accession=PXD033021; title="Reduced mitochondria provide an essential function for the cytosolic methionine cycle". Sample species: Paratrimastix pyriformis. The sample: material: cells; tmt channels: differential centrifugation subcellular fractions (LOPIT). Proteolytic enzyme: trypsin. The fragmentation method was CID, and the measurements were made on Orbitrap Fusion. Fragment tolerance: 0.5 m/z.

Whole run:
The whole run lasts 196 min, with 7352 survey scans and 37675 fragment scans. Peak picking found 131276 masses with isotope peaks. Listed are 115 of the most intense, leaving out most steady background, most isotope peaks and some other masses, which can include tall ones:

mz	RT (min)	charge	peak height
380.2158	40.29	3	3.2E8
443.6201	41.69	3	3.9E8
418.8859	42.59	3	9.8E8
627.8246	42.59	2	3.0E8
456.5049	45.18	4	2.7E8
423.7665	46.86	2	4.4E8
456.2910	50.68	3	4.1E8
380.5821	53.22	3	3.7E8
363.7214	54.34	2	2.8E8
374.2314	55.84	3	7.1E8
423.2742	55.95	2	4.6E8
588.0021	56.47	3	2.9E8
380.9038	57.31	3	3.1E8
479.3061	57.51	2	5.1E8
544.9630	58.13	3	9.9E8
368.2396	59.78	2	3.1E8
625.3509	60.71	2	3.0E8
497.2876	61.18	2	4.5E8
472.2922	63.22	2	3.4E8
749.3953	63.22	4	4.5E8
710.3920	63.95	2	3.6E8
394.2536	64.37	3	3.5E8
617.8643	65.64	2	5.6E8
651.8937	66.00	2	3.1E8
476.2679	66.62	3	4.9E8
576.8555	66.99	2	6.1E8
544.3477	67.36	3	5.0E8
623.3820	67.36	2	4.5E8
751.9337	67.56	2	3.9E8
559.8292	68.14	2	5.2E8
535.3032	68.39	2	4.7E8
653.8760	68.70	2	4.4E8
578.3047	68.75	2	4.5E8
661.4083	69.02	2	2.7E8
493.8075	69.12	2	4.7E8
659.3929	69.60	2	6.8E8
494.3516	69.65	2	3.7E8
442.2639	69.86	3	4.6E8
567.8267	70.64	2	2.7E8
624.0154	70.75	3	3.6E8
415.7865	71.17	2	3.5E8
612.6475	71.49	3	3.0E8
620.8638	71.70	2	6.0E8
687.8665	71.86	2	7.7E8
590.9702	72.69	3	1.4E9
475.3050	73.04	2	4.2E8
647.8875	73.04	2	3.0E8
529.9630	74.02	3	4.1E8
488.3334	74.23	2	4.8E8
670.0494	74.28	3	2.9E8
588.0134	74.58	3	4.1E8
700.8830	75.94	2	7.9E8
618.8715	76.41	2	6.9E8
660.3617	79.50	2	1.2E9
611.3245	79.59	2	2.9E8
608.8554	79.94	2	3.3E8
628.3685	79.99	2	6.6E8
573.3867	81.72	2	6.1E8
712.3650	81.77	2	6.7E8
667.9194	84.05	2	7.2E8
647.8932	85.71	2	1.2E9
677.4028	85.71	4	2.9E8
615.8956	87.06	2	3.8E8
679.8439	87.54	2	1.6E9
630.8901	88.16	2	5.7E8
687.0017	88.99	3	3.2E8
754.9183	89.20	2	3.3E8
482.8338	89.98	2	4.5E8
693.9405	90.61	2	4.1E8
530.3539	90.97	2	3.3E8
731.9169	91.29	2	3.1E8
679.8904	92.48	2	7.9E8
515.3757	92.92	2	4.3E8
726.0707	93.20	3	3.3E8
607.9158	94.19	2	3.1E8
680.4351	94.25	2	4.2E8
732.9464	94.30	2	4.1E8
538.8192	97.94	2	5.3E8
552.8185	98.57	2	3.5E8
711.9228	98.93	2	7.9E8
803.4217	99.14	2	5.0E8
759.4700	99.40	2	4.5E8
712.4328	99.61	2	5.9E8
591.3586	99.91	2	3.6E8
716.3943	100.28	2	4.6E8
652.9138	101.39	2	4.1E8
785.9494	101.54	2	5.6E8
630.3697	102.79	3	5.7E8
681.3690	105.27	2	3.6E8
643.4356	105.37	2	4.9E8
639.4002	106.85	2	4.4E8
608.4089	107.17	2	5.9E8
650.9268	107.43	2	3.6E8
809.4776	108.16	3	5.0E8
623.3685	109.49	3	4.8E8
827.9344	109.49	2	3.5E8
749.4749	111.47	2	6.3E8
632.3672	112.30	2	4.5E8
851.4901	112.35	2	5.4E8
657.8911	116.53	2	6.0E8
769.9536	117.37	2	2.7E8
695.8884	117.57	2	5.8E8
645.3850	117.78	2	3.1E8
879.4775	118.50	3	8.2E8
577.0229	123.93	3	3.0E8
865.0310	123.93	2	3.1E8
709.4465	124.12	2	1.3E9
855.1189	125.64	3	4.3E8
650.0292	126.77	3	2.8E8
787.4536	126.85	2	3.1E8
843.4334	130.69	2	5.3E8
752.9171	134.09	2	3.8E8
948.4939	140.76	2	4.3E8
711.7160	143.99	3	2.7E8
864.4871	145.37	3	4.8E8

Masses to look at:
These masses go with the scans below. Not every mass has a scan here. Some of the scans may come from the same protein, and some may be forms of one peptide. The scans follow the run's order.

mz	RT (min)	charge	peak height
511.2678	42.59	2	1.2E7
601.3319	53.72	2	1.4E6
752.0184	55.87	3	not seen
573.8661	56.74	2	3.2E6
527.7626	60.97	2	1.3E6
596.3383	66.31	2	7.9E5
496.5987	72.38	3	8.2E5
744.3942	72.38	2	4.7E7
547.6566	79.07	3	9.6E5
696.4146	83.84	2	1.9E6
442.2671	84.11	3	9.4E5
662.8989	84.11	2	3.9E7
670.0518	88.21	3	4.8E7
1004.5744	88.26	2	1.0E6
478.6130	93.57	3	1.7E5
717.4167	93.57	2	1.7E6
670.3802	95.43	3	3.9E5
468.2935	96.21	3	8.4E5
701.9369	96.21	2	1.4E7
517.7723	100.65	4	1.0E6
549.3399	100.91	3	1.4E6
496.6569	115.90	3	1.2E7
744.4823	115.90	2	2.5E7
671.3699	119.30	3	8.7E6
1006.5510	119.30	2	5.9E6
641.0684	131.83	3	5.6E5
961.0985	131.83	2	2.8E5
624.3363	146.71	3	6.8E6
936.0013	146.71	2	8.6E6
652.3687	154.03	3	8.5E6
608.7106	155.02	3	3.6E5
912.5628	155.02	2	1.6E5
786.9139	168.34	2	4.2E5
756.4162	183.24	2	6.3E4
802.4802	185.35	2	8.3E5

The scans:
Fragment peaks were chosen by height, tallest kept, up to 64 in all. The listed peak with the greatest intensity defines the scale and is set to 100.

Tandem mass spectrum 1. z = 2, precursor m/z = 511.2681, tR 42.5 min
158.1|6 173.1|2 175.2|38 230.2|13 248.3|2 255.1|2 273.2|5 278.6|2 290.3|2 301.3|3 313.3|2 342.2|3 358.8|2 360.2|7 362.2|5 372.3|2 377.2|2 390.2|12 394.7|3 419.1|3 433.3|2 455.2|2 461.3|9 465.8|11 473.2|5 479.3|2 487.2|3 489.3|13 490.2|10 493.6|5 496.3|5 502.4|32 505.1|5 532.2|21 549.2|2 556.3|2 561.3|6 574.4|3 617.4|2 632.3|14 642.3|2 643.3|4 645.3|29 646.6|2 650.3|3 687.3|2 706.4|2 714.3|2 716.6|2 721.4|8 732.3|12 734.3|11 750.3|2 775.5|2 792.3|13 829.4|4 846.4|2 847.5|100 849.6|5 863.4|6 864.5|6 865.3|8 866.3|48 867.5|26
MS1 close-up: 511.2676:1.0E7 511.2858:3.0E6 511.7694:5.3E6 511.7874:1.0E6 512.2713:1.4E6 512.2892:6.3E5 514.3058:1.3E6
Explained peaks: y1 +R at 175.2, y3 +SD at 377.2, y4 +L at 490.2, y5 +A at 561.3, y6 +A at 632.3, b1 +[TMT6plex]-C[Carbamidomethyl] at 390.2, b2 +A at 461.3, b3 +A at 532.2, b4 +L at 645.3, b5 +S at 732.3, b6 +D at 847.5, y1-NH3 at 158.1, y3-NH3 at 360.2, y4-NH3 at 473.2, b6-H2O at 829.4, a1 at 362.2, a2 at 433.3, p-H2O++ at 502.4
Proposed peptide: [TMT6plex]-C[Carbamidomethyl]AALSDR
Estimated confidence: near certain, 99%
From: E3 ubiquitin-protein ligase HERC2 (PAPYR_6903, A0ABQ8UH86)

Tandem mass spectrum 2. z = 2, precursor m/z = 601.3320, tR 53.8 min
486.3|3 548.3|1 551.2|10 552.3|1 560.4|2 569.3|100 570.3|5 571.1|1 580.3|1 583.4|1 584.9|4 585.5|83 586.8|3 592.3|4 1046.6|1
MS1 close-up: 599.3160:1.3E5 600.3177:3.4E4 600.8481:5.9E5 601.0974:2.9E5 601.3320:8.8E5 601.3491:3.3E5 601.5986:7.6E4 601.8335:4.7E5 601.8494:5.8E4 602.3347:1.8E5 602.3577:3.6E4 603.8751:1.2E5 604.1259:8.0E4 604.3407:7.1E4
Explained peaks: b4 at 486.3, b5 +P at 583.4, p-H2O++ at 592.3
Proposed peptide: [TMT6plex]-GGAAPPM[Oxidation]LSR
Estimated confidence: toss-up, 60%
From: E3 ubiquitin-protein ligase HERC2 (PAPYR_6903, A0ABQ8UH86), if the peptide is right

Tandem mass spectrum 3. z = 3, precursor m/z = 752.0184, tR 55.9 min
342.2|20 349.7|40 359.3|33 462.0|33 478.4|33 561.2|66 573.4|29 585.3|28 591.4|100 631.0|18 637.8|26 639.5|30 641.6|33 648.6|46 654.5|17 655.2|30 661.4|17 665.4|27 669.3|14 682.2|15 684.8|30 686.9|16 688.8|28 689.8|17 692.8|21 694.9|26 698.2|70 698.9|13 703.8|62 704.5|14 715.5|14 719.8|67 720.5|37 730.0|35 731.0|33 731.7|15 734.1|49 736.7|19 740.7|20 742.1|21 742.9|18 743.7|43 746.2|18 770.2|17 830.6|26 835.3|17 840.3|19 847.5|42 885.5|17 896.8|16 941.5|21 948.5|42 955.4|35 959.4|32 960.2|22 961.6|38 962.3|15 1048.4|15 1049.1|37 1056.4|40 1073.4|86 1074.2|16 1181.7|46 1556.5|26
Explained peaks: y4 at 462.0, y5 +V at 561.2, y6 +H at 698.2, y6++ at 349.7, y8 +AA at 840.3, y9 +D at 955.4, y9++ at 478.4, y11 +PE at 1181.7, y11++ at 591.4, y12++ +N at 648.6, y16++ at 835.3, y18++ +PE at 948.5, b1 +[TMT6plex]-E at 359.3, b3 +PE at 585.3, b6 +SAS at 830.6, b7 +E at 959.4, b8 +N at 1073.4, b12++ at 743.7, b13 +A at 1556.5, b14++ +H at 847.5, b15++ +V at 896.8, b16++ +E at 961.6, b7-H2O at 941.5, b8-NH3 at 1056.4, b11-H2O++ at 698.9, p-H2O+++ at 746.2, b7 iso1 at 960.2
Proposed peptide: [TMT6plex]-EPESASENPEDAAHVEASR
Estimated confidence: near certain, 99%
From: E3 ubiquitin-protein ligase HERC2 (PAPYR_6903, A0ABQ8UH86)

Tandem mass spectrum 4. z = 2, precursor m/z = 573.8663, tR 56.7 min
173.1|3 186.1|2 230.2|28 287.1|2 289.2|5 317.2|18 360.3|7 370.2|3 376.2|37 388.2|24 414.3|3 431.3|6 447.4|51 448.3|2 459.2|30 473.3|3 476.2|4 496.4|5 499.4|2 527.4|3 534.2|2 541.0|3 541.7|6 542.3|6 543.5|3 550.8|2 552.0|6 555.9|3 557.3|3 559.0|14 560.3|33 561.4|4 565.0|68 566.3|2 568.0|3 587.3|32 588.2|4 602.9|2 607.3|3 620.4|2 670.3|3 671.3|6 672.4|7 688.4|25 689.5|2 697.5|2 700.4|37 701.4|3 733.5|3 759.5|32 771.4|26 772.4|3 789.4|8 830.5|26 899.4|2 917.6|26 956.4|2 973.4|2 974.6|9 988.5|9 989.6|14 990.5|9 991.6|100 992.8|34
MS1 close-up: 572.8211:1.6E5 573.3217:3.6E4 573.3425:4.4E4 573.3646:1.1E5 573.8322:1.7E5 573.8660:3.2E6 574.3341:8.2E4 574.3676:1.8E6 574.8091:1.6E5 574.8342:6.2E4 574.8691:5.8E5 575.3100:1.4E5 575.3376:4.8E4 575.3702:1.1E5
Explained peaks: y1 +K[TMT6plex] at 376.2, y2 +A at 447.4, y3 +L at 560.3, y4 +Q at 688.4, y5 +A at 759.5, y6 +A at 830.5, b1 +[TMT6plex]-S at 317.2, b2 +A at 388.2, b3 +A at 459.2, b4 +Q at 587.3, b5 +L at 700.4, b6 +A at 771.4, y3-H2O at 542.3, b2-H2O at 370.2, a1 at 289.2, a2 at 360.3, a3 at 431.3, a5 at 672.4, p-H2O++ at 565.0, y2 iso1 at 448.3, y3-H2O iso1 at 543.5, y3 iso1 at 561.4, b4 iso1 at 588.2, y4 iso1 at 689.5, b5 iso1 at 701.4, b6 iso1 at 772.4
Proposed peptide: [TMT6plex]-SAAQLAK[TMT6plex]
Estimated confidence: near certain, 99%
From: E3 ubiquitin-protein ligase HERC2 (PAPYR_6903, A0ABQ8UH86)

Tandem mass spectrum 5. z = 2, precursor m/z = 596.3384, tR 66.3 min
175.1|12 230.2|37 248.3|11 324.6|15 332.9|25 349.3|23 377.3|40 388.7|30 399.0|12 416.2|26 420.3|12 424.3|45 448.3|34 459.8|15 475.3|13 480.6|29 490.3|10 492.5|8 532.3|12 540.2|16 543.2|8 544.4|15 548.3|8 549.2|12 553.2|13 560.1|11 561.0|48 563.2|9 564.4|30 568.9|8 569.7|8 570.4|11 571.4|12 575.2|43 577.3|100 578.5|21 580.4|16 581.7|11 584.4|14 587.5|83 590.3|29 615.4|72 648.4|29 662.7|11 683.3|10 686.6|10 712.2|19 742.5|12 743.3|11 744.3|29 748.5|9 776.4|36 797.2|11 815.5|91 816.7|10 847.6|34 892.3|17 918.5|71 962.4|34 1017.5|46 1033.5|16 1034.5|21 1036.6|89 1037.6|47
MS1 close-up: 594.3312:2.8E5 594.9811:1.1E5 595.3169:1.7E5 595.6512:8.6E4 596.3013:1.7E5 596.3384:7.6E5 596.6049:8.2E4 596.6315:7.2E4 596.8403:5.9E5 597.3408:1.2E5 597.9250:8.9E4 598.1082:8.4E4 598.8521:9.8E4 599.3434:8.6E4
Explained peaks: y1 +R at 175.1, y4 +AAV at 416.2, y5 +Q at 544.4, y6 +A at 615.4, y7 +E at 744.3, y8 +A at 815.5, b1 +[TMT6plex]-F at 377.3, b2 +A at 448.3, b3 +E at 577.3, b4 +A at 648.4, b5 +Q at 776.4, b6 +A at 847.6, b7 +A at 918.5, b8 +V at 1017.5, a1 at 349.3, a2 at 420.3, p-H2O++ at 587.5, b3 iso1 at 578.5
Proposed peptide: [TMT6plex]-FAEAQAAVR
Estimated confidence: near certain, 99%
From: E3 ubiquitin-protein ligase HERC2 (PAPYR_6903, A0ABQ8UH86)

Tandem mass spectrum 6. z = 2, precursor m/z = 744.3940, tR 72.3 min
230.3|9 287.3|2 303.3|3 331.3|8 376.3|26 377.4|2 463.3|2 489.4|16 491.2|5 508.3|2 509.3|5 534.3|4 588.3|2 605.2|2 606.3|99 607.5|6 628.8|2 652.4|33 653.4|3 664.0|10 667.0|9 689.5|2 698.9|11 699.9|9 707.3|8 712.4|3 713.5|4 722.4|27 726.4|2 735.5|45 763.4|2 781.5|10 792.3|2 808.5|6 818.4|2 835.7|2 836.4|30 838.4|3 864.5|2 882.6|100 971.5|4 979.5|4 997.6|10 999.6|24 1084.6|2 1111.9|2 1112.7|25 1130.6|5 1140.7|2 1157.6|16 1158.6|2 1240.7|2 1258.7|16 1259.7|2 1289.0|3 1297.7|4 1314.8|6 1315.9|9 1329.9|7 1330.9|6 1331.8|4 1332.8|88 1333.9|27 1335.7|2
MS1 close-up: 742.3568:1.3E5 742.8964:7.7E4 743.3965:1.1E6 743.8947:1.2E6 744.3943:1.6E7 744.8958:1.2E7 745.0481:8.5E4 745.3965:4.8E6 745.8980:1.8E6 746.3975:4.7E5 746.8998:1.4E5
Explained peaks: y1 +K[TMT6plex] at 376.3, y2 +L at 489.4, y3 +Y at 652.4, y4 +E at 781.5, y5 +T at 882.6, y6 +D at 997.6, y7 +C[Carbamidomethyl] at 1157.6, b1 +[TMT6plex]-T at 331.3, b2 +C[Carbamidomethyl] at 491.2, b3 +D at 606.3, b4 +T at 707.3, b5 +E at 836.4, b6 +Y at 999.6, b7 +L at 1112.7, y5-H2O at 864.5, y6-H2O at 979.5, b3-H2O at 588.3, b5-H2O at 818.4, a1 at 303.3, a2 at 463.3, a5 at 808.5, a6 at 971.5, p-H2O++ at 735.5, y1 iso1 at 377.4, y3 iso1 at 653.4, y7 iso1 at 1158.6
Proposed peptide: [TMT6plex]-TC[Carbamidomethyl]DTEYLK[TMT6plex]
Estimated confidence: near certain, 99%
From: E3 ubiquitin-protein ligase HERC2 (PAPYR_6903, A0ABQ8UH86)

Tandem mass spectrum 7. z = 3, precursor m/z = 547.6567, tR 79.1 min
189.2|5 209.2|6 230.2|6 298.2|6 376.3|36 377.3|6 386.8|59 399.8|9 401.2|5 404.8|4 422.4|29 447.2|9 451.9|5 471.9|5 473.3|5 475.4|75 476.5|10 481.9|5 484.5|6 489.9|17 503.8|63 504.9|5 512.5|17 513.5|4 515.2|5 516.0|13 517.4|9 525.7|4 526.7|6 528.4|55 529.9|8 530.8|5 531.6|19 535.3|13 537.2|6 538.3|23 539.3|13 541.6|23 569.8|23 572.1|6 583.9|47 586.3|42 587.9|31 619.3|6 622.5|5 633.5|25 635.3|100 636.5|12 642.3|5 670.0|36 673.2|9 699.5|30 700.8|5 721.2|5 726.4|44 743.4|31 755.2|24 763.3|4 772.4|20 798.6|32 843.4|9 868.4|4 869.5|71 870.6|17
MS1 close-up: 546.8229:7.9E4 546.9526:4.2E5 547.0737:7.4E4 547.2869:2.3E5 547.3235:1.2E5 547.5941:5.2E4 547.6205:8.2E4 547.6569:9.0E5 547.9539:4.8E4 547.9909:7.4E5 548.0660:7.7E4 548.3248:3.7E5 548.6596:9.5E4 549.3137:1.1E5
Explained peaks: y1 +K[TMT6plex] at 376.3, y2 +V at 475.4, y3 +C[Carbamidomethyl] at 635.3, y4 +H at 772.4, y4++ at 386.8, y5 +A at 843.4, y5++ at 422.4, y6++ +V at 471.9, y7++ +L at 528.4, y9++ +ID at 642.3, b4 at 699.5, b5 +V at 798.6, b5++ at 399.8, b6 +A at 869.5, b7++ +H at 503.8, b8++ +C[Carbamidomethyl] at 583.9, b3 or y8++ at 586.3, b9++ or y9-H2O++ at 633.5, y1 iso1 at 377.3, y2 iso1 at 476.5, y3 iso1 at 636.5, b6 iso1 at 870.6
Proposed peptide: [TMT6plex]-QIDLVAHC[Carbamidomethyl]VK[TMT6plex]
Estimated confidence: near certain, 99%
From: E3 ubiquitin-protein ligase HERC2 (PAPYR_6903, A0ABQ8UH86)

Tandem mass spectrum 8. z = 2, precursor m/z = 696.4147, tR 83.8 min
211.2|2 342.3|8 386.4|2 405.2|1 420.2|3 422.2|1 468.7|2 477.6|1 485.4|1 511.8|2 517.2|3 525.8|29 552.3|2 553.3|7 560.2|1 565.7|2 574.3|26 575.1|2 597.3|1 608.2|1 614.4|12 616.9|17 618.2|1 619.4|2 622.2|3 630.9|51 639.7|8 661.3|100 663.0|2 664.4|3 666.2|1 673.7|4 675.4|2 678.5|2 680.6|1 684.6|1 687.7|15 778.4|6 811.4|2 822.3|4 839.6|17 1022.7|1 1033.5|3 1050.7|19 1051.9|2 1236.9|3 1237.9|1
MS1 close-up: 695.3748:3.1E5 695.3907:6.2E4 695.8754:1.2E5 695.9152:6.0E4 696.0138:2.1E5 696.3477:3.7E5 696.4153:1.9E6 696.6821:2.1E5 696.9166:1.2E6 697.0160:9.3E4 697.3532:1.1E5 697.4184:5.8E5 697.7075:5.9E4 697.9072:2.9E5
Explained peaks: y3 +PLL at 342.3, y5 +PN at 553.3, y7 +PQ at 778.4, b3 +[TMT6plex]-RVE at 614.4, b5 +PQ at 839.6, b5++ at 420.2, b6++ +P at 468.7, b7 +N at 1050.7, b7++ at 525.8, b8++ +P at 574.3, b9++ +L at 630.9, y6-NH3 at 664.4, b5-NH3 at 822.3, b7-NH3 at 1033.5, a5 at 811.4, p-H2O++ at 687.7
Proposed peptide: [TMT6plex]-RVEPQPNPLL
Estimated confidence: near certain, 99%
From: E3 ubiquitin-protein ligase HERC2 (PAPYR_6903, A0ABQ8UH86)

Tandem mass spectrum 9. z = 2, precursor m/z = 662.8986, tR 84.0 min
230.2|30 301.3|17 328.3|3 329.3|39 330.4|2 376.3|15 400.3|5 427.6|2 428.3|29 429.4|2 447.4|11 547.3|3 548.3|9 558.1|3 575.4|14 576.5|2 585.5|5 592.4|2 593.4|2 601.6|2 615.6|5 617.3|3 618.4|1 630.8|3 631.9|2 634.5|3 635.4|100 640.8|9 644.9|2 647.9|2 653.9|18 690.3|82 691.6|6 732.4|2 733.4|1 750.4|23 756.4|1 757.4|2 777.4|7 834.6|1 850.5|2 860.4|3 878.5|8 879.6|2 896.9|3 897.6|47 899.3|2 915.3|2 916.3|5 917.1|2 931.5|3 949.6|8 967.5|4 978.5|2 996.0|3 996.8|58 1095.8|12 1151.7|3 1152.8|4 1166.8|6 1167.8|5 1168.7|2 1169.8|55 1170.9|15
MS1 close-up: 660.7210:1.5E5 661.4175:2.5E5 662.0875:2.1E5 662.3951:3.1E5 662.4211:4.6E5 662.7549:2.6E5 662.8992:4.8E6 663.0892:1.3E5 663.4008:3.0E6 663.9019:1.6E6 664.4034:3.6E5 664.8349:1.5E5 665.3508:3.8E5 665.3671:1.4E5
Explained peaks: y1 +K[TMT6plex] at 376.3, y2 +A at 447.4, y3 +T at 548.3, y4 +S at 635.4, y5 +D at 750.4, y6 +F at 897.6, y7 +V at 996.8, b1 +[TMT6plex]-V at 329.3, b2 +V at 428.3, b3 +F at 575.4, b4 +D at 690.3, b5 +S at 777.4, b6 +T at 878.5, b7 +A at 949.6, y4-H2O at 617.3, y7-H2O at 978.5, b6-H2O at 860.4, b7-H2O at 931.5, a1 at 301.3, a2 at 400.3, p-H2O++ at 653.9, b3 iso1 at 576.5
Proposed peptide: [TMT6plex]-VVFDSTAK[TMT6plex]
Estimated confidence: near certain, 99%
From: E3 ubiquitin-protein ligase HERC2 (PAPYR_6903, A0ABQ8UH86)

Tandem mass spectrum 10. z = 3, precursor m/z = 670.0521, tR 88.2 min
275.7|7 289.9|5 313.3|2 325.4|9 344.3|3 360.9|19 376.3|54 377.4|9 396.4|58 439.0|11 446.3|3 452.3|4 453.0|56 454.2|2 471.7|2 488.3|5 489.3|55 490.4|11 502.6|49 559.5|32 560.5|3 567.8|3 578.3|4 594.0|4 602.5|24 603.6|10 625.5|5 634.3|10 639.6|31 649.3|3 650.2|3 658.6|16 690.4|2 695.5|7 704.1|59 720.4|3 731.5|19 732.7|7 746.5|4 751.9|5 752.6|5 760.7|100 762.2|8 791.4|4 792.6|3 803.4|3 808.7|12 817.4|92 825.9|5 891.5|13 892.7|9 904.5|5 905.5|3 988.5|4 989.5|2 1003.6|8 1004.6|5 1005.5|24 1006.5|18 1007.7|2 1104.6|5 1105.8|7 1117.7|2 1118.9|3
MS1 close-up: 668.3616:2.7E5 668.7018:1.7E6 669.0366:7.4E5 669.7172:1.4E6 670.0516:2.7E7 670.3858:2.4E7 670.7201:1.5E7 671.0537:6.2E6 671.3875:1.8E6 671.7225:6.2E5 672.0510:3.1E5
Explained peaks: y1 +K[TMT6plex] at 376.3, y2 +L at 489.3, y3 +L at 602.5, y4 +E at 731.5, y5 +C[Carbamidomethyl] at 891.5, y5++ at 446.3, y6 +N at 1005.5, y7 +V at 1104.6, b1 +[TMT6plex]-N at 344.3, b3 +PH at 578.3, b4 +A at 649.3, b4++ at 325.4, b5 +A at 720.4, b5++ at 360.9, b6 +A at 791.4, b6++ at 396.4, b7 +L at 904.5, b7++ at 453.0, b8 +V at 1003.6, b8++ at 502.6, b9 +N at 1117.7, b9++ at 559.5, b10++ +C[Carbamidomethyl] at 639.6, b11++ +E at 704.1, b12++ +L at 760.7, b13++ +L at 817.4, y6-NH3 at 988.5, y1 iso1 at 377.4, y2 iso1 at 490.4, y3 iso1 at 603.6, y4 iso1 at 732.7, b6 iso1 at 792.6, y5 iso1 at 892.7, b7 iso1 at 905.5, y6-NH3 iso1 at 989.5, b8 iso1 at 1004.6, y6 iso1 at 1006.5
Proposed peptide: [TMT6plex]-NPHAAALVNC[Carbamidomethyl]ELLK[TMT6plex]
Estimated confidence: near certain, 99%
From: E3 ubiquitin-protein ligase HERC2 (PAPYR_6903, A0ABQ8UH86)

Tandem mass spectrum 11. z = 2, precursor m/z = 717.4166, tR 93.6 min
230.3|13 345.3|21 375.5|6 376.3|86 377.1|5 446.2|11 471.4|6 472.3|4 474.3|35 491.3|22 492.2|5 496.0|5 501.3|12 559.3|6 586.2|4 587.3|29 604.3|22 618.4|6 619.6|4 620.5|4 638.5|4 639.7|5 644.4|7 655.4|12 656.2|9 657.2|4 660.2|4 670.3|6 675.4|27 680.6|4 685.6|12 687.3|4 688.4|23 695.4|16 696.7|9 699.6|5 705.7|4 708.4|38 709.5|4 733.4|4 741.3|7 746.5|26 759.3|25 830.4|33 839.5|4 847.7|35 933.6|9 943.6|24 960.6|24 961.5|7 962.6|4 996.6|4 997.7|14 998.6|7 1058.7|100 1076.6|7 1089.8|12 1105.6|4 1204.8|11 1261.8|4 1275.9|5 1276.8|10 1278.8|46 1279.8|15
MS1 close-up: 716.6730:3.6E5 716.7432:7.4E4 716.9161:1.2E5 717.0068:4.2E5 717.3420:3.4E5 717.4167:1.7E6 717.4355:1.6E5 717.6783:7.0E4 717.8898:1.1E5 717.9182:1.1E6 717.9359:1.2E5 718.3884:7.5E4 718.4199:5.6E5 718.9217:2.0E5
Explained peaks: y1 +K[TMT6plex] at 376.3, y2 +D at 491.3, y3 +I at 604.3, y4 +A at 675.4, y5 +A at 746.5, y6 +T at 847.7, y7 +L at 960.6, y8 +E at 1089.8, b1 +[TMT6plex]-D at 345.3, b2 +E at 474.3, b3 +L at 587.3, b4 +T at 688.4, b5 +A at 759.3, b6 +A at 830.4, b7 +I at 943.6, b8 +D at 1058.7, b4-H2O at 670.3, b5-H2O at 741.3, a2 at 446.2, a3 at 559.3, p-H2O++ at 708.4, y1 iso1 at 377.1, y2 iso1 at 492.2, y7 iso1 at 961.5
Proposed peptide: [TMT6plex]-DELTAAIDK[TMT6plex]
Estimated confidence: near certain, 99%
From: E3 ubiquitin-protein ligase HERC2 (PAPYR_6903, A0ABQ8UH86)

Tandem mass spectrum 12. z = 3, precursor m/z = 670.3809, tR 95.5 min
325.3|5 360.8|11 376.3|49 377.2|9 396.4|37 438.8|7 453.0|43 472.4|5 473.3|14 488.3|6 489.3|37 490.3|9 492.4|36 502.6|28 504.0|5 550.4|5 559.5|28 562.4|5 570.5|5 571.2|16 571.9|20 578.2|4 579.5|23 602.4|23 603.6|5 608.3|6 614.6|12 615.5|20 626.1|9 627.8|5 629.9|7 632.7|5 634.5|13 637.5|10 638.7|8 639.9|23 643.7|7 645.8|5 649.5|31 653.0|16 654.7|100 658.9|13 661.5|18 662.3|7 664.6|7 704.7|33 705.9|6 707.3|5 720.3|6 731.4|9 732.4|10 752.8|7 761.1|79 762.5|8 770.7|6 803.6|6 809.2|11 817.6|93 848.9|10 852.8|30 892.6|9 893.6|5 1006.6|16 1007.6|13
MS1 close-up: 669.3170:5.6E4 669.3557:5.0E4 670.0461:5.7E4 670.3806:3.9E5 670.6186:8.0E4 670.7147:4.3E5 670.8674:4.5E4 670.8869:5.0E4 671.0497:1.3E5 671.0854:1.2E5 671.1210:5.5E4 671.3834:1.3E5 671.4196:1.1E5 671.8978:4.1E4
Against scan 10, the neutral mass is about 0.99 Da heavier. The peaks in common include that scan's b8++, b10++, b12++, b13++, y1, y2, y3 and y4.
Explained peaks: y1 +K[TMT6plex] at 376.3, y2 +L at 489.3, y3 +L at 602.4, y4 +E at 731.4, y6 +N[Deamidated]C[Carbamidomethyl] at 1006.6, b3 +[TMT6plex]-NPH at 578.2, b4++ +A at 325.3, b5 +A at 720.3, b5++ at 360.8, b6++ +A at 396.4, b7++ +L at 453.0, b8++ +V at 502.6, b10++ +N[Deamidated]C[Carbamidomethyl] at 639.9, b11++ +E at 704.7, b12++ +L at 761.1, b13++ +L at 817.6, y2-NH3 at 472.4, y1 iso1 at 377.2, y2 iso1 at 490.3, y3 iso1 at 603.6
Proposed peptide: [TMT6plex]-NPHAAALVN[Deamidated]C[Carbamidomethyl]ELLK[TMT6plex]
Estimated confidence: very likely, 90%
From: E3 ubiquitin-protein ligase HERC2 (PAPYR_6903, A0ABQ8UH86)

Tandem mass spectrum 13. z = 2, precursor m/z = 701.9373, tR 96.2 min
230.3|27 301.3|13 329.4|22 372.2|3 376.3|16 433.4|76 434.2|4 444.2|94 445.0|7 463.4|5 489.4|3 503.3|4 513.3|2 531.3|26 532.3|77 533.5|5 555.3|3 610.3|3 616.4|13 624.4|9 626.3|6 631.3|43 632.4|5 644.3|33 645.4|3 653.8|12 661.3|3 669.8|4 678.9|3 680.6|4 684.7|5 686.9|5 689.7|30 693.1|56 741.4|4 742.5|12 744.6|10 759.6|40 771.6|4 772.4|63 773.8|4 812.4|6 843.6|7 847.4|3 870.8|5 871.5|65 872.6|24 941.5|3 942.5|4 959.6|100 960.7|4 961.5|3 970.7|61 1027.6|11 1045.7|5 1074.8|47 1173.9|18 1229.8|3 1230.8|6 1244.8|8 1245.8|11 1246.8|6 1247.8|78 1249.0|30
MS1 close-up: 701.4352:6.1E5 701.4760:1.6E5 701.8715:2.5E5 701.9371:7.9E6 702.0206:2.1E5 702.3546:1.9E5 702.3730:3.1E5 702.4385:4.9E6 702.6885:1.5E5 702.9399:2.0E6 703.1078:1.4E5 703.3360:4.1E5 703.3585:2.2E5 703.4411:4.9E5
Explained peaks: y1 +K[TMT6plex] at 376.3, y2 +G at 433.4, y3 +V at 532.3, y4 +V at 631.3, y5 +Q at 759.6, y7 +SL at 959.6, y8 +D at 1074.8, b1 +[TMT6plex]-V at 329.4, b2 +D at 444.2, b3 +S at 531.3, b4 +L at 644.3, b5 +Q at 772.4, b6 +V at 871.5, b7 +V at 970.7, b8 +G at 1027.6, y5-NH3 at 742.5, y7-H2O at 941.5, b3-H2O at 513.3, b4-H2O at 626.3, a1 at 301.3, a3 at 503.3, a4 at 616.4, a6 at 843.6, p-H2O++ at 693.1, y2 iso1 at 434.2, b2 iso1 at 445.0, y3 iso1 at 533.5, y4 iso1 at 632.4, b4 iso1 at 645.4, y7 iso1 at 960.7
Proposed peptide: [TMT6plex]-VDSLQVVGK[TMT6plex]
Estimated confidence: near certain, 99%
From: E3 ubiquitin-protein ligase HERC2 (PAPYR_6903, A0ABQ8UH86)

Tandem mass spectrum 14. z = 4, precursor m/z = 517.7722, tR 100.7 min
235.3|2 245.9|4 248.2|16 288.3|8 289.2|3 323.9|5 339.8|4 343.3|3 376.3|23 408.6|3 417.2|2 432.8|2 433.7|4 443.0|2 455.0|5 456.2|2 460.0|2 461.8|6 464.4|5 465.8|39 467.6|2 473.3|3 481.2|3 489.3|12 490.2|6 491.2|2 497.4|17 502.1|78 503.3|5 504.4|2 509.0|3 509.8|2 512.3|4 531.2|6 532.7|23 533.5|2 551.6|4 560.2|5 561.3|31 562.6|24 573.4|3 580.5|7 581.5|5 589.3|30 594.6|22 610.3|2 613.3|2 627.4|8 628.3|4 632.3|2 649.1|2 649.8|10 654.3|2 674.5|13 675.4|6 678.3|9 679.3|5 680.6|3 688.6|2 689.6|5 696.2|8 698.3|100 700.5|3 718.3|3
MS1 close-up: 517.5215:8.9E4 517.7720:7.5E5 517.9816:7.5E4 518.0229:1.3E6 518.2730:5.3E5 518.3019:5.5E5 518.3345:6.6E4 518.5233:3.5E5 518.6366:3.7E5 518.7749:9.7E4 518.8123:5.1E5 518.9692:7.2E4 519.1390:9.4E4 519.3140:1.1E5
Explained peaks: y2 +LR at 288.3, y3 +E at 417.2, y4 +N at 531.2, y5 +F at 678.3, y11++ at 698.3, y11+++ at 465.8, b3 +[TMT6plex]-LM[Oxidation]A at 561.3, b4 +L at 674.5, b7++ +PHD at 512.3, b9++ +VM at 627.4, b13+++ at 594.6, b4 iso1 at 675.4, y5 iso1 at 679.3
Proposed peptide: [TMT6plex]-LM[Oxidation]ALPHDVMHFNELR
Estimated confidence: near certain, 99%
From: E3 ubiquitin-protein ligase HERC2 (PAPYR_6903, A0ABQ8UH86)

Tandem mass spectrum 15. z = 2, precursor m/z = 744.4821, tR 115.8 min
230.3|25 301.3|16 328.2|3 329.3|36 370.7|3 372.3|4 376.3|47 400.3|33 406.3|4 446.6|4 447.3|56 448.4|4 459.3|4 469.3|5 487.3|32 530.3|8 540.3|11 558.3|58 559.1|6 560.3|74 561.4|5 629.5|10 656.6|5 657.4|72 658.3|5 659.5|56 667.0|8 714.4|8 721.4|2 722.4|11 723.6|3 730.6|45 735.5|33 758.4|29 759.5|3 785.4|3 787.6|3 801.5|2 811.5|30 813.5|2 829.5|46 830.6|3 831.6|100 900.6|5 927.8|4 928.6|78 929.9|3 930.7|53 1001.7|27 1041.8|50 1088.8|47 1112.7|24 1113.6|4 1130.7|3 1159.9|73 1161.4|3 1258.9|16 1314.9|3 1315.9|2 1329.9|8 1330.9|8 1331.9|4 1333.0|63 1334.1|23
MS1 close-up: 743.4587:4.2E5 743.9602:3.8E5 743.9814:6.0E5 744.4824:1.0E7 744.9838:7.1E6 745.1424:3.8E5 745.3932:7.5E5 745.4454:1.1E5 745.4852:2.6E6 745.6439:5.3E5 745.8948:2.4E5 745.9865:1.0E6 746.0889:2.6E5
Explained peaks: y1 +K[TMT6plex] at 376.3, y2 +A at 447.3, y3 +L at 560.3, y4 +V at 659.5, y5 +A at 730.6, y6 +T at 831.6, y7 +V at 930.7, y8 +A at 1001.7, y9 +S at 1088.8, y10 +A at 1159.9, b1 +[TMT6plex]-V at 329.3, b2 +A at 400.3, b3 +S at 487.3, b4 +A at 558.3, b5 +V at 657.4, b6 +T at 758.4, b7 +A at 829.5, b8 +V at 928.6, b9 +L at 1041.8, b10 +A at 1112.7, y6-H2O at 813.5, b3-H2O at 469.3, b4-H2O at 540.3, b7-H2O at 811.5, a1 at 301.3, a2 at 372.3, a3 at 459.3, a4 at 530.3, a5 at 629.5, a7 at 801.5, a8 at 900.6, p-H2O++ at 735.5, y2 iso1 at 448.4, b4 iso1 at 559.1, y3 iso1 at 561.4, b5 iso1 at 658.3, b6 iso1 at 759.5, b7 iso1 at 830.6, b10 iso1 at 1113.6
Proposed peptide: [TMT6plex]-VASAVTAVLAK[TMT6plex]
Estimated confidence: near certain, 99%
From: E3 ubiquitin-protein ligase HERC2 (PAPYR_6903, A0ABQ8UH86)

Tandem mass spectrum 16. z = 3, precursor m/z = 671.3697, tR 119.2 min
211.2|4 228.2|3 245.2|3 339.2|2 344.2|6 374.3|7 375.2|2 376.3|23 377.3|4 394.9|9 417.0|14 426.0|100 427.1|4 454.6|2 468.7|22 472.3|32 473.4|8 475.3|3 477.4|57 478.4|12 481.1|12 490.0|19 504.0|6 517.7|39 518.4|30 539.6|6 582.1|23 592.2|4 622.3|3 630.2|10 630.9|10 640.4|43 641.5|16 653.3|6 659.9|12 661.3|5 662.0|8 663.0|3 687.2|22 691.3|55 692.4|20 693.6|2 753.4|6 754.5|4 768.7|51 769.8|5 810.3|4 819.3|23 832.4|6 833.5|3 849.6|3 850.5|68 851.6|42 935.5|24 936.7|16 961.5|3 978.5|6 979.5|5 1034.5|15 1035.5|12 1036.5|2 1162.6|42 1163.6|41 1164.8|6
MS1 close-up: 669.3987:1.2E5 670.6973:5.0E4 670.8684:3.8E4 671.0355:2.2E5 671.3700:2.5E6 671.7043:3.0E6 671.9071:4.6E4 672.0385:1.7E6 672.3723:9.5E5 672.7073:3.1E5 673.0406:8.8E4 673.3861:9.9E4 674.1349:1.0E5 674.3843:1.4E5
Explained peaks: y1 +K[TMT6plex] at 376.3, y2 +T at 477.4, y3 +Y at 640.4, y4 +L at 753.4, y5 +P at 850.5, y5++ at 426.0, y6 +Q at 978.5, y6++ at 490.0, y7++ +V at 539.6, b3 +[TMT6plex]-SC[Carbamidomethyl]D at 592.2, b4 +V at 691.3, b5++ +P at 394.9, b6 +F at 935.5, b6++ at 468.7, b7 +V at 1034.5, b7++ at 517.7, b8 +Q at 1162.6, b8++ at 582.1, b9++ +P at 630.2, b10++ +L at 687.2, b12++ +YT at 819.3, y5-H2O at 832.4, y11++ or b11++ at 768.7, y2 iso1 at 478.4, y3 iso1 at 641.5, b4 iso1 at 692.4, y4 iso1 at 754.5, y5 iso1 at 851.6, b7 iso1 at 1035.5
Proposed peptide: [TMT6plex]-SC[Carbamidomethyl]DVPFVQPLYTK[TMT6plex]
Estimated confidence: near certain, 99%
From: E3 ubiquitin-protein ligase HERC2 (PAPYR_6903, A0ABQ8UH86)

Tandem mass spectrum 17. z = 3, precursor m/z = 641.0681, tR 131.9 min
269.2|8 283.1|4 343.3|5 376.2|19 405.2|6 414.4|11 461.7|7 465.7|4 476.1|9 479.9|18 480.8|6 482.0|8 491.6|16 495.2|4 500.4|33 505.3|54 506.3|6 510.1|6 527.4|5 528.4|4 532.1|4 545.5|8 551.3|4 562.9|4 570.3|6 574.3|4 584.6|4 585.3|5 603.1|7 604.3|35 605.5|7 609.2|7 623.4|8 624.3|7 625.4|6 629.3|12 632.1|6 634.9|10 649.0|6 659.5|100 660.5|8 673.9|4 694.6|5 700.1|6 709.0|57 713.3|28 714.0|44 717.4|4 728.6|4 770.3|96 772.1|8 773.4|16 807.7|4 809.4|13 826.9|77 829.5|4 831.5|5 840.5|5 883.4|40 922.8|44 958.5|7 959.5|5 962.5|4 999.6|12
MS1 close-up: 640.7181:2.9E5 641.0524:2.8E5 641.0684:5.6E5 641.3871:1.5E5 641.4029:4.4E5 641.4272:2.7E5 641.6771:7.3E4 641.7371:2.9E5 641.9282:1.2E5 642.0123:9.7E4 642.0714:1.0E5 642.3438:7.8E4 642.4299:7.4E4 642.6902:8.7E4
Explained peaks: y1 +K[TMT6plex] at 376.2, y2 +E at 505.3, y3 +V at 604.3, y4 +L at 717.4, y5 +N at 831.5, y7 +PA at 999.6, y7++ at 500.4, b1 +[TMT6plex]-I at 343.3, b3 +LN at 570.3, b6 +APA at 809.4, b7 +L at 922.8, b11++ at 659.5, b12++ +V at 709.0, b13++ +E at 773.4, b4-H2O at 623.4, y7-H2O++ or y7-NH3++ at 491.6, y2 iso1 at 506.3
Proposed peptide: [TMT6plex]-ILNAPALPANLVEK[TMT6plex]
Estimated confidence: near certain, 99%
From: E3 ubiquitin-protein ligase HERC2 (PAPYR_6903, A0ABQ8UH86)

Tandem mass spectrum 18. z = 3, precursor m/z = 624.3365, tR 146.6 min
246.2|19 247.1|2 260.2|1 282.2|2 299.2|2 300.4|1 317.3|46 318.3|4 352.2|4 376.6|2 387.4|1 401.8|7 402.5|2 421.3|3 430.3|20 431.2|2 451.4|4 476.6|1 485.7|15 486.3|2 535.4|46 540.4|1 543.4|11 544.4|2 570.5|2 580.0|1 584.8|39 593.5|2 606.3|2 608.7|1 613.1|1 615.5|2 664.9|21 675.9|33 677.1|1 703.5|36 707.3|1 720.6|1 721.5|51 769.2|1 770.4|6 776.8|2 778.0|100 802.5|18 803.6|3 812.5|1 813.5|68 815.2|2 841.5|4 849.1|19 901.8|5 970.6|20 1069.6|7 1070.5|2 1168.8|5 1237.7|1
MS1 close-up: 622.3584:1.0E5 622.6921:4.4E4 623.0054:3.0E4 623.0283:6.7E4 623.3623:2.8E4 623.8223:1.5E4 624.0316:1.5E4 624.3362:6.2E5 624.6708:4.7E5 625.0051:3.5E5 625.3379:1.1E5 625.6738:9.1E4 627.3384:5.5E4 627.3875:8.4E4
Explained peaks: y2 +AR at 246.2, y3 +A at 317.3, y4 +L at 430.3, y5 +L at 543.4, y6 +C[Carbamidomethyl] at 703.5, y6++ at 352.2, y7 +V at 802.5, y7++ at 401.8, y8++ +V at 451.4, b4 at 770.4, b5 +A at 841.5, b5++ at 421.3, b6 +E at 970.6, b6++ at 485.7, b7 +V at 1069.6, b7++ at 535.4, b8 +V at 1168.8, b8++ at 584.8, b9++ +C[Carbamidomethyl] at 664.9, b10++ +L at 721.5, b11++ +L at 778.0, b12++ +A at 813.5, b13++ +A at 849.1, y4 iso1 at 431.2, y5 iso1 at 544.4, y7 iso1 at 803.6, b7 iso1 at 1070.5
Proposed peptide: [TMT6plex]-YFTEAEVVC[Carbamidomethyl]LLAAR
Estimated confidence: near certain, 99%
From: E3 ubiquitin-protein ligase HERC2 (PAPYR_6903, A0ABQ8UH86)

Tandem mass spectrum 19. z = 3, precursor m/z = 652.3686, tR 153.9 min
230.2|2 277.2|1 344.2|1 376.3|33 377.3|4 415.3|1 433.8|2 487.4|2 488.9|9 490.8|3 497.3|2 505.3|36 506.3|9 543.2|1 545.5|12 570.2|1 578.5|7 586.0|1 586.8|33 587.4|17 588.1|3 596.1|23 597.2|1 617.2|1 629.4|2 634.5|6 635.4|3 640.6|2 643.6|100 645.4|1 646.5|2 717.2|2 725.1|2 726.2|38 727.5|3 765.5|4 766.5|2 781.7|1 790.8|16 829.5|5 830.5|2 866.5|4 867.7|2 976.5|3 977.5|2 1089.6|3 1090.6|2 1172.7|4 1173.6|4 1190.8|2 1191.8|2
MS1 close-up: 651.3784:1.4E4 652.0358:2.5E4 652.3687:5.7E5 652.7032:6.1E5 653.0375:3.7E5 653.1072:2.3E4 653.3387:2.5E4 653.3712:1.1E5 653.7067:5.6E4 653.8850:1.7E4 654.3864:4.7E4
Explained peaks: y1 +K[TMT6plex] at 376.3, y2 +E at 505.3, y4 +LF at 765.5, y5 +T at 866.5, y6++ +L at 490.8, b2 +[TMT6plex]-GG at 344.2, b6 at 829.5, b7 +F at 976.5, b7++ at 488.9, b8 +L at 1089.6, b8++ at 545.5, b9++ +T at 596.1, b11++ +LF at 726.2, b12++ +E at 790.8, y2-H2O at 487.4, y3-H2O at 634.5, b9-H2O at 1172.7, b9-NH3 at 1173.6, b9-H2O++ at 586.8, b10-H2O++ at 643.6, y1 iso1 at 377.3, y2 iso1 at 506.3, y4 iso1 at 766.5, b6 iso1 at 830.5, y5 iso1 at 867.7, b7 iso1 at 977.5, b8 iso1 at 1090.6
Proposed peptide: [TMT6plex]-GGLDEQFLTLFEK[TMT6plex]
Estimated confidence: near certain, 99%
From: E3 ubiquitin-protein ligase HERC2 (PAPYR_6903, A0ABQ8UH86)

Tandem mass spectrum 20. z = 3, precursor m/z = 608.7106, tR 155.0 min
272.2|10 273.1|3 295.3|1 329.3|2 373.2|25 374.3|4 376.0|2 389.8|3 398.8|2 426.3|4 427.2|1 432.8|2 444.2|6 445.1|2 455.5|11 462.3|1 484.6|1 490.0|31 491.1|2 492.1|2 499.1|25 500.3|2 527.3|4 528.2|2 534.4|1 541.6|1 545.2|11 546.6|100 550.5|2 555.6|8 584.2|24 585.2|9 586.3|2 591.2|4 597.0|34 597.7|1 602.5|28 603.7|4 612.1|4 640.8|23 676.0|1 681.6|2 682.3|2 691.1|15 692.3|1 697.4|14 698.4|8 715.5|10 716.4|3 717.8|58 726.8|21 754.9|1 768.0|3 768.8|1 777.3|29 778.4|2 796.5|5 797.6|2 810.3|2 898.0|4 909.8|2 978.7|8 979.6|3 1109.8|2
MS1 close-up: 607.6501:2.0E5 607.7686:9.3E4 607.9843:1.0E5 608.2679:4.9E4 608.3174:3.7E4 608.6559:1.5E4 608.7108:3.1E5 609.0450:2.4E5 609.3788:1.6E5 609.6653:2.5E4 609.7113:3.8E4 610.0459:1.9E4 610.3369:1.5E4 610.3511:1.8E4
Explained peaks: y2 +PR at 272.2, y3 +T at 373.2, y4 +A at 444.2, y5 +T at 545.2, y6 +G at 602.5, y7 +I at 715.5, b6 at 796.5, b7++ +I at 455.5, b9++ +SL at 555.6, b10++ +I at 612.1, b11++ +G at 640.8, b12++ +T at 691.1, b13++ +A at 726.8, b14++ +T at 777.3, y4-H2O at 426.3, y5-H2O at 527.3, y6-H2O at 584.2, y7-H2O at 697.4, b8-H2O at 978.7, b8-H2O++ at 490.0, b9-H2O++ at 546.6, b13-H2O++ at 717.8, b14-H2O++ at 768.0, b8++ or b3 at 499.1, y3 iso1 at 374.3, y4-H2O iso1 at 427.2, y4 iso1 at 445.1, y6-H2O iso1 at 585.2, y7 iso1 at 716.4, b6 iso1 at 797.6, b8-H2O iso1 at 979.6
Proposed peptide: [TMT6plex]-AVVPSLISLIGTATPR
Estimated confidence: near certain, 99%
From: E3 ubiquitin-protein ligase HERC2 (PAPYR_6903, A0ABQ8UH86)

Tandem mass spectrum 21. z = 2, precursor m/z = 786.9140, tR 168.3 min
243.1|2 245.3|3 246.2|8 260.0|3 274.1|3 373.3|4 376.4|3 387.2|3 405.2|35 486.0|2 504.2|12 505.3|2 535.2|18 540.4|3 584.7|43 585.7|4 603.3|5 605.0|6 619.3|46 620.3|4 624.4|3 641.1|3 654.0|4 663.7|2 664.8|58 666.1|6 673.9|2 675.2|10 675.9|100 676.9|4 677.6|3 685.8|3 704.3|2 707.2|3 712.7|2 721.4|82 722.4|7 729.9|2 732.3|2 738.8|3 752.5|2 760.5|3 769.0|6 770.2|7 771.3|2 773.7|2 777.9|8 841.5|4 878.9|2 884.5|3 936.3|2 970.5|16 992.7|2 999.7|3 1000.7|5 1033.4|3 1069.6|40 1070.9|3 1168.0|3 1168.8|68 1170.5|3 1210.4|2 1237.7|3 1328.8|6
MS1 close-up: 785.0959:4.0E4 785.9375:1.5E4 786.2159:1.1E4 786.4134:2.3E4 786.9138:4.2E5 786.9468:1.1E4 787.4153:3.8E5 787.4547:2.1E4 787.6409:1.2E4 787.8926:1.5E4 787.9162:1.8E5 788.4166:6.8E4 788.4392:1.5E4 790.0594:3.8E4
Compared with scan 18, the neutral mass is about 298.17 Da lighter. Shared peaks include that scan's b5, b6, b7 and b8. Moved by the same mass: that scan's y5 to 245.3 (y2 here), y6 to 405.2 (y3 here), y7 to 504.2 (y4 here).
Explained peaks: y2 +LL at 245.3, y3 +C[Carbamidomethyl] at 405.2, y4 +V at 504.2, y5 +V at 603.3, y6 +E at 732.3, y9 +TEA at 1033.4, b2 +[TMT6plex]-YF at 540.4, b5 +TEA at 841.5, b6 +E at 970.5, b7 +V at 1069.6, b8 +V at 1168.8, b9 +C[Carbamidomethyl] at 1328.8, y3-H2O at 387.2, b4-H2O at 752.5, p-H2O++ at 777.9, y4 iso1 at 505.3
Proposed peptide: [TMT6plex]-YFTEAEVVC[Carbamidomethyl]LL
Estimated confidence: near certain, 99%
From: E3 ubiquitin-protein ligase HERC2 (PAPYR_6903, A0ABQ8UH86)

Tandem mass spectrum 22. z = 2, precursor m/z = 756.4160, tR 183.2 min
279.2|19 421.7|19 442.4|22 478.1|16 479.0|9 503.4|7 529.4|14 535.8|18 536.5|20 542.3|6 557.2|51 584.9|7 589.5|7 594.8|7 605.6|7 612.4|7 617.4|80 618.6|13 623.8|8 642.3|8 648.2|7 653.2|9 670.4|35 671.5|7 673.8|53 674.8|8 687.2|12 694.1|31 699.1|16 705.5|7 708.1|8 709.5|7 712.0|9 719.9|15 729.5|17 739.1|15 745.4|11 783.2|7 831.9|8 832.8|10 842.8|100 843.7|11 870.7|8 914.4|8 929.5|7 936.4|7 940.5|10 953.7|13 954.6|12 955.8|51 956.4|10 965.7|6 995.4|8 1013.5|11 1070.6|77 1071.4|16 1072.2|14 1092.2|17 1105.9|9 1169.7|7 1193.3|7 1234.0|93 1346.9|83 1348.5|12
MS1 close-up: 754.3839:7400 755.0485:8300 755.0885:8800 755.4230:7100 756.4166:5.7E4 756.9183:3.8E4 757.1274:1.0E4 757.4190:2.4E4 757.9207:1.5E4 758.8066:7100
Explained peaks: y2 +LM[Oxidation] at 279.2, y3 +Y at 442.4, y4 +D at 557.2, y5 +L at 670.4, y7 +SI at 870.7, y10 +GEL at 1169.7, b3 +[TMT6plex]-IGE at 529.4, b4 +L at 642.3, b5 +S at 729.5, b6 +I at 842.8, b7 +L at 955.8, b8 +D at 1070.6, b9 +Y at 1234.0, b10 +L at 1346.9, y8-H2O at 965.7, y5 iso1 at 671.5, b6 iso1 at 843.7
Proposed peptide: [TMT6plex]-IGELSILDYLM[Oxidation]
Estimated confidence: near certain, 99%
From: E3 ubiquitin-protein ligase HERC2 (PAPYR_6903, A0ABQ8UH86)

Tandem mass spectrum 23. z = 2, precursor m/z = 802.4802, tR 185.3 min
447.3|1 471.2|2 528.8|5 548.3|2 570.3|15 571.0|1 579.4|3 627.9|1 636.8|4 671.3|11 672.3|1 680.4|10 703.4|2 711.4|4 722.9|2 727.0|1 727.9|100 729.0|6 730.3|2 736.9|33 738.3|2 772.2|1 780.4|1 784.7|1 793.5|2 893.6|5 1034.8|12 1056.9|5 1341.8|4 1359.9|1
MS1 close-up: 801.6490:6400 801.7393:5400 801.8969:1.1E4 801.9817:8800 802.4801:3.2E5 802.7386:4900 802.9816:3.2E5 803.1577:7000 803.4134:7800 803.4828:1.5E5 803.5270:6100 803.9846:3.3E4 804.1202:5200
Explained peaks: y4 at 447.3, y5 +T at 548.3, y6 +Y at 711.4, y9 +PLL at 1034.8, b3 +[TMT6plex]-AGL at 471.2, b4 +V at 570.3, b7 +PLL at 893.6, b8 +Y at 1056.9, b11-H2O at 1341.8
Proposed peptide: [TMT6plex]-AGLVPLLYTDSIL
Estimated confidence: near certain, 99%
From: E3 ubiquitin-protein ligase HERC2 (PAPYR_6903, A0ABQ8UH86)

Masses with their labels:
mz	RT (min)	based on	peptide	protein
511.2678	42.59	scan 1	[TMT6plex]-C[Carbamidomethyl]AALSDR	E3 ubiquitin-protein ligase HERC2 (A0ABQ8UH86)
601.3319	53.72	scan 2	[TMT6plex]-GGAAPPM[Oxidation]LSR (uncertain)	E3 ubiquitin-protein ligase HERC2 (A0ABQ8UH86), if the peptide is right
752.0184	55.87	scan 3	[TMT6plex]-EPESASENPEDAAHVEASR	E3 ubiquitin-protein ligase HERC2 (A0ABQ8UH86)
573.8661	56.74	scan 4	[TMT6plex]-SAAQLAK[TMT6plex]	E3 ubiquitin-protein ligase HERC2 (A0ABQ8UH86)
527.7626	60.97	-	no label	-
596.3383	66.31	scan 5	[TMT6plex]-FAEAQAAVR	E3 ubiquitin-protein ligase HERC2 (A0ABQ8UH86)
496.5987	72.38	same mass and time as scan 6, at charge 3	[TMT6plex]-TC[Carbamidomethyl]DTEYLK[TMT6plex]	E3 ubiquitin-protein ligase HERC2 (A0ABQ8UH86)
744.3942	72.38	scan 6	[TMT6plex]-TC[Carbamidomethyl]DTEYLK[TMT6plex]	E3 ubiquitin-protein ligase HERC2 (A0ABQ8UH86)
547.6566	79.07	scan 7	[TMT6plex]-QIDLVAHC[Carbamidomethyl]VK[TMT6plex]	E3 ubiquitin-protein ligase HERC2 (A0ABQ8UH86)
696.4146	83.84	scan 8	[TMT6plex]-RVEPQPNPLL	E3 ubiquitin-protein ligase HERC2 (A0ABQ8UH86)
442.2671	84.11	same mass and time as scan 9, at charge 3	[TMT6plex]-VVFDSTAK[TMT6plex]	E3 ubiquitin-protein ligase HERC2 (A0ABQ8UH86)
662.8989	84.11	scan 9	[TMT6plex]-VVFDSTAK[TMT6plex]	E3 ubiquitin-protein ligase HERC2 (A0ABQ8UH86)
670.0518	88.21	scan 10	[TMT6plex]-NPHAAALVNC[Carbamidomethyl]ELLK[TMT6plex]	E3 ubiquitin-protein ligase HERC2 (A0ABQ8UH86)
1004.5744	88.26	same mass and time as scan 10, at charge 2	[TMT6plex]-NPHAAALVNC[Carbamidomethyl]ELLK[TMT6plex]	E3 ubiquitin-protein ligase HERC2 (A0ABQ8UH86)
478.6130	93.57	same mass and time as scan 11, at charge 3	[TMT6plex]-DELTAAIDK[TMT6plex]	E3 ubiquitin-protein ligase HERC2 (A0ABQ8UH86)
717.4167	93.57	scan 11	[TMT6plex]-DELTAAIDK[TMT6plex]	E3 ubiquitin-protein ligase HERC2 (A0ABQ8UH86)
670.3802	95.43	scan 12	[TMT6plex]-NPHAAALVN[Deamidated]C[Carbamidomethyl]ELLK[TMT6plex]	E3 ubiquitin-protein ligase HERC2 (A0ABQ8UH86)
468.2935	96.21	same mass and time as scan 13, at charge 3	[TMT6plex]-VDSLQVVGK[TMT6plex]	E3 ubiquitin-protein ligase HERC2 (A0ABQ8UH86)
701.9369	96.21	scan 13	[TMT6plex]-VDSLQVVGK[TMT6plex]	E3 ubiquitin-protein ligase HERC2 (A0ABQ8UH86)
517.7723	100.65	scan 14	[TMT6plex]-LM[Oxidation]ALPHDVMHFNELR	E3 ubiquitin-protein ligase HERC2 (A0ABQ8UH86)
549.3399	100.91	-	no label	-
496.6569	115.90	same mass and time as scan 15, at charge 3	[TMT6plex]-VASAVTAVLAK[TMT6plex]	E3 ubiquitin-protein ligase HERC2 (A0ABQ8UH86)
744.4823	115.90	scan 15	[TMT6plex]-VASAVTAVLAK[TMT6plex]	E3 ubiquitin-protein ligase HERC2 (A0ABQ8UH86)
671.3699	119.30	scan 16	[TMT6plex]-SC[Carbamidomethyl]DVPFVQPLYTK[TMT6plex]	E3 ubiquitin-protein ligase HERC2 (A0ABQ8UH86)
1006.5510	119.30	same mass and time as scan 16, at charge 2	[TMT6plex]-SC[Carbamidomethyl]DVPFVQPLYTK[TMT6plex]	E3 ubiquitin-protein ligase HERC2 (A0ABQ8UH86)
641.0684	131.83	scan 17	[TMT6plex]-ILNAPALPANLVEK[TMT6plex]	E3 ubiquitin-protein ligase HERC2 (A0ABQ8UH86)
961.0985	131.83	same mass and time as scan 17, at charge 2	[TMT6plex]-ILNAPALPANLVEK[TMT6plex]	E3 ubiquitin-protein ligase HERC2 (A0ABQ8UH86)
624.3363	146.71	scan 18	[TMT6plex]-YFTEAEVVC[Carbamidomethyl]LLAAR	E3 ubiquitin-protein ligase HERC2 (A0ABQ8UH86)
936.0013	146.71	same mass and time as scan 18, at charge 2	[TMT6plex]-YFTEAEVVC[Carbamidomethyl]LLAAR	E3 ubiquitin-protein ligase HERC2 (A0ABQ8UH86)
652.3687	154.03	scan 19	[TMT6plex]-GGLDEQFLTLFEK[TMT6plex]	E3 ubiquitin-protein ligase HERC2 (A0ABQ8UH86)
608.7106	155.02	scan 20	[TMT6plex]-AVVPSLISLIGTATPR	E3 ubiquitin-protein ligase HERC2 (A0ABQ8UH86)
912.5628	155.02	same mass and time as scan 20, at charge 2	[TMT6plex]-AVVPSLISLIGTATPR	E3 ubiquitin-protein ligase HERC2 (A0ABQ8UH86)
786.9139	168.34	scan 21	[TMT6plex]-YFTEAEVVC[Carbamidomethyl]LL	E3 ubiquitin-protein ligase HERC2 (A0ABQ8UH86)
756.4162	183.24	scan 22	[TMT6plex]-IGELSILDYLM[Oxidation]	E3 ubiquitin-protein ligase HERC2 (A0ABQ8UH86)
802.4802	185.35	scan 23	[TMT6plex]-AGLVPLLYTDSIL	E3 ubiquitin-protein ligase HERC2 (A0ABQ8UH86)

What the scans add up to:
- Scans 1, 3, 4, 5, 6, 7, 8, 9, 10, 11, 12, 13, 14, 15, 16, 17, 18, 19, 20, 21, 22 and 23: 21 peptides of E3 ubiquitin-protein ligase HERC2 (PAPYR_6903, A0ABQ8UH86). These scans cover residues 778-804, 849-862, 935-956, 1032-1041, 1119-1132, 1234-1266, 1365-1375, 1435-1450, 1474-1484, 1546-1564, 1716-1723, 1731-1739, 1780-1786, 1820-1828, 1935-1941 and 2007-2019 of its 4214 residues. Scan 2 may belong here too.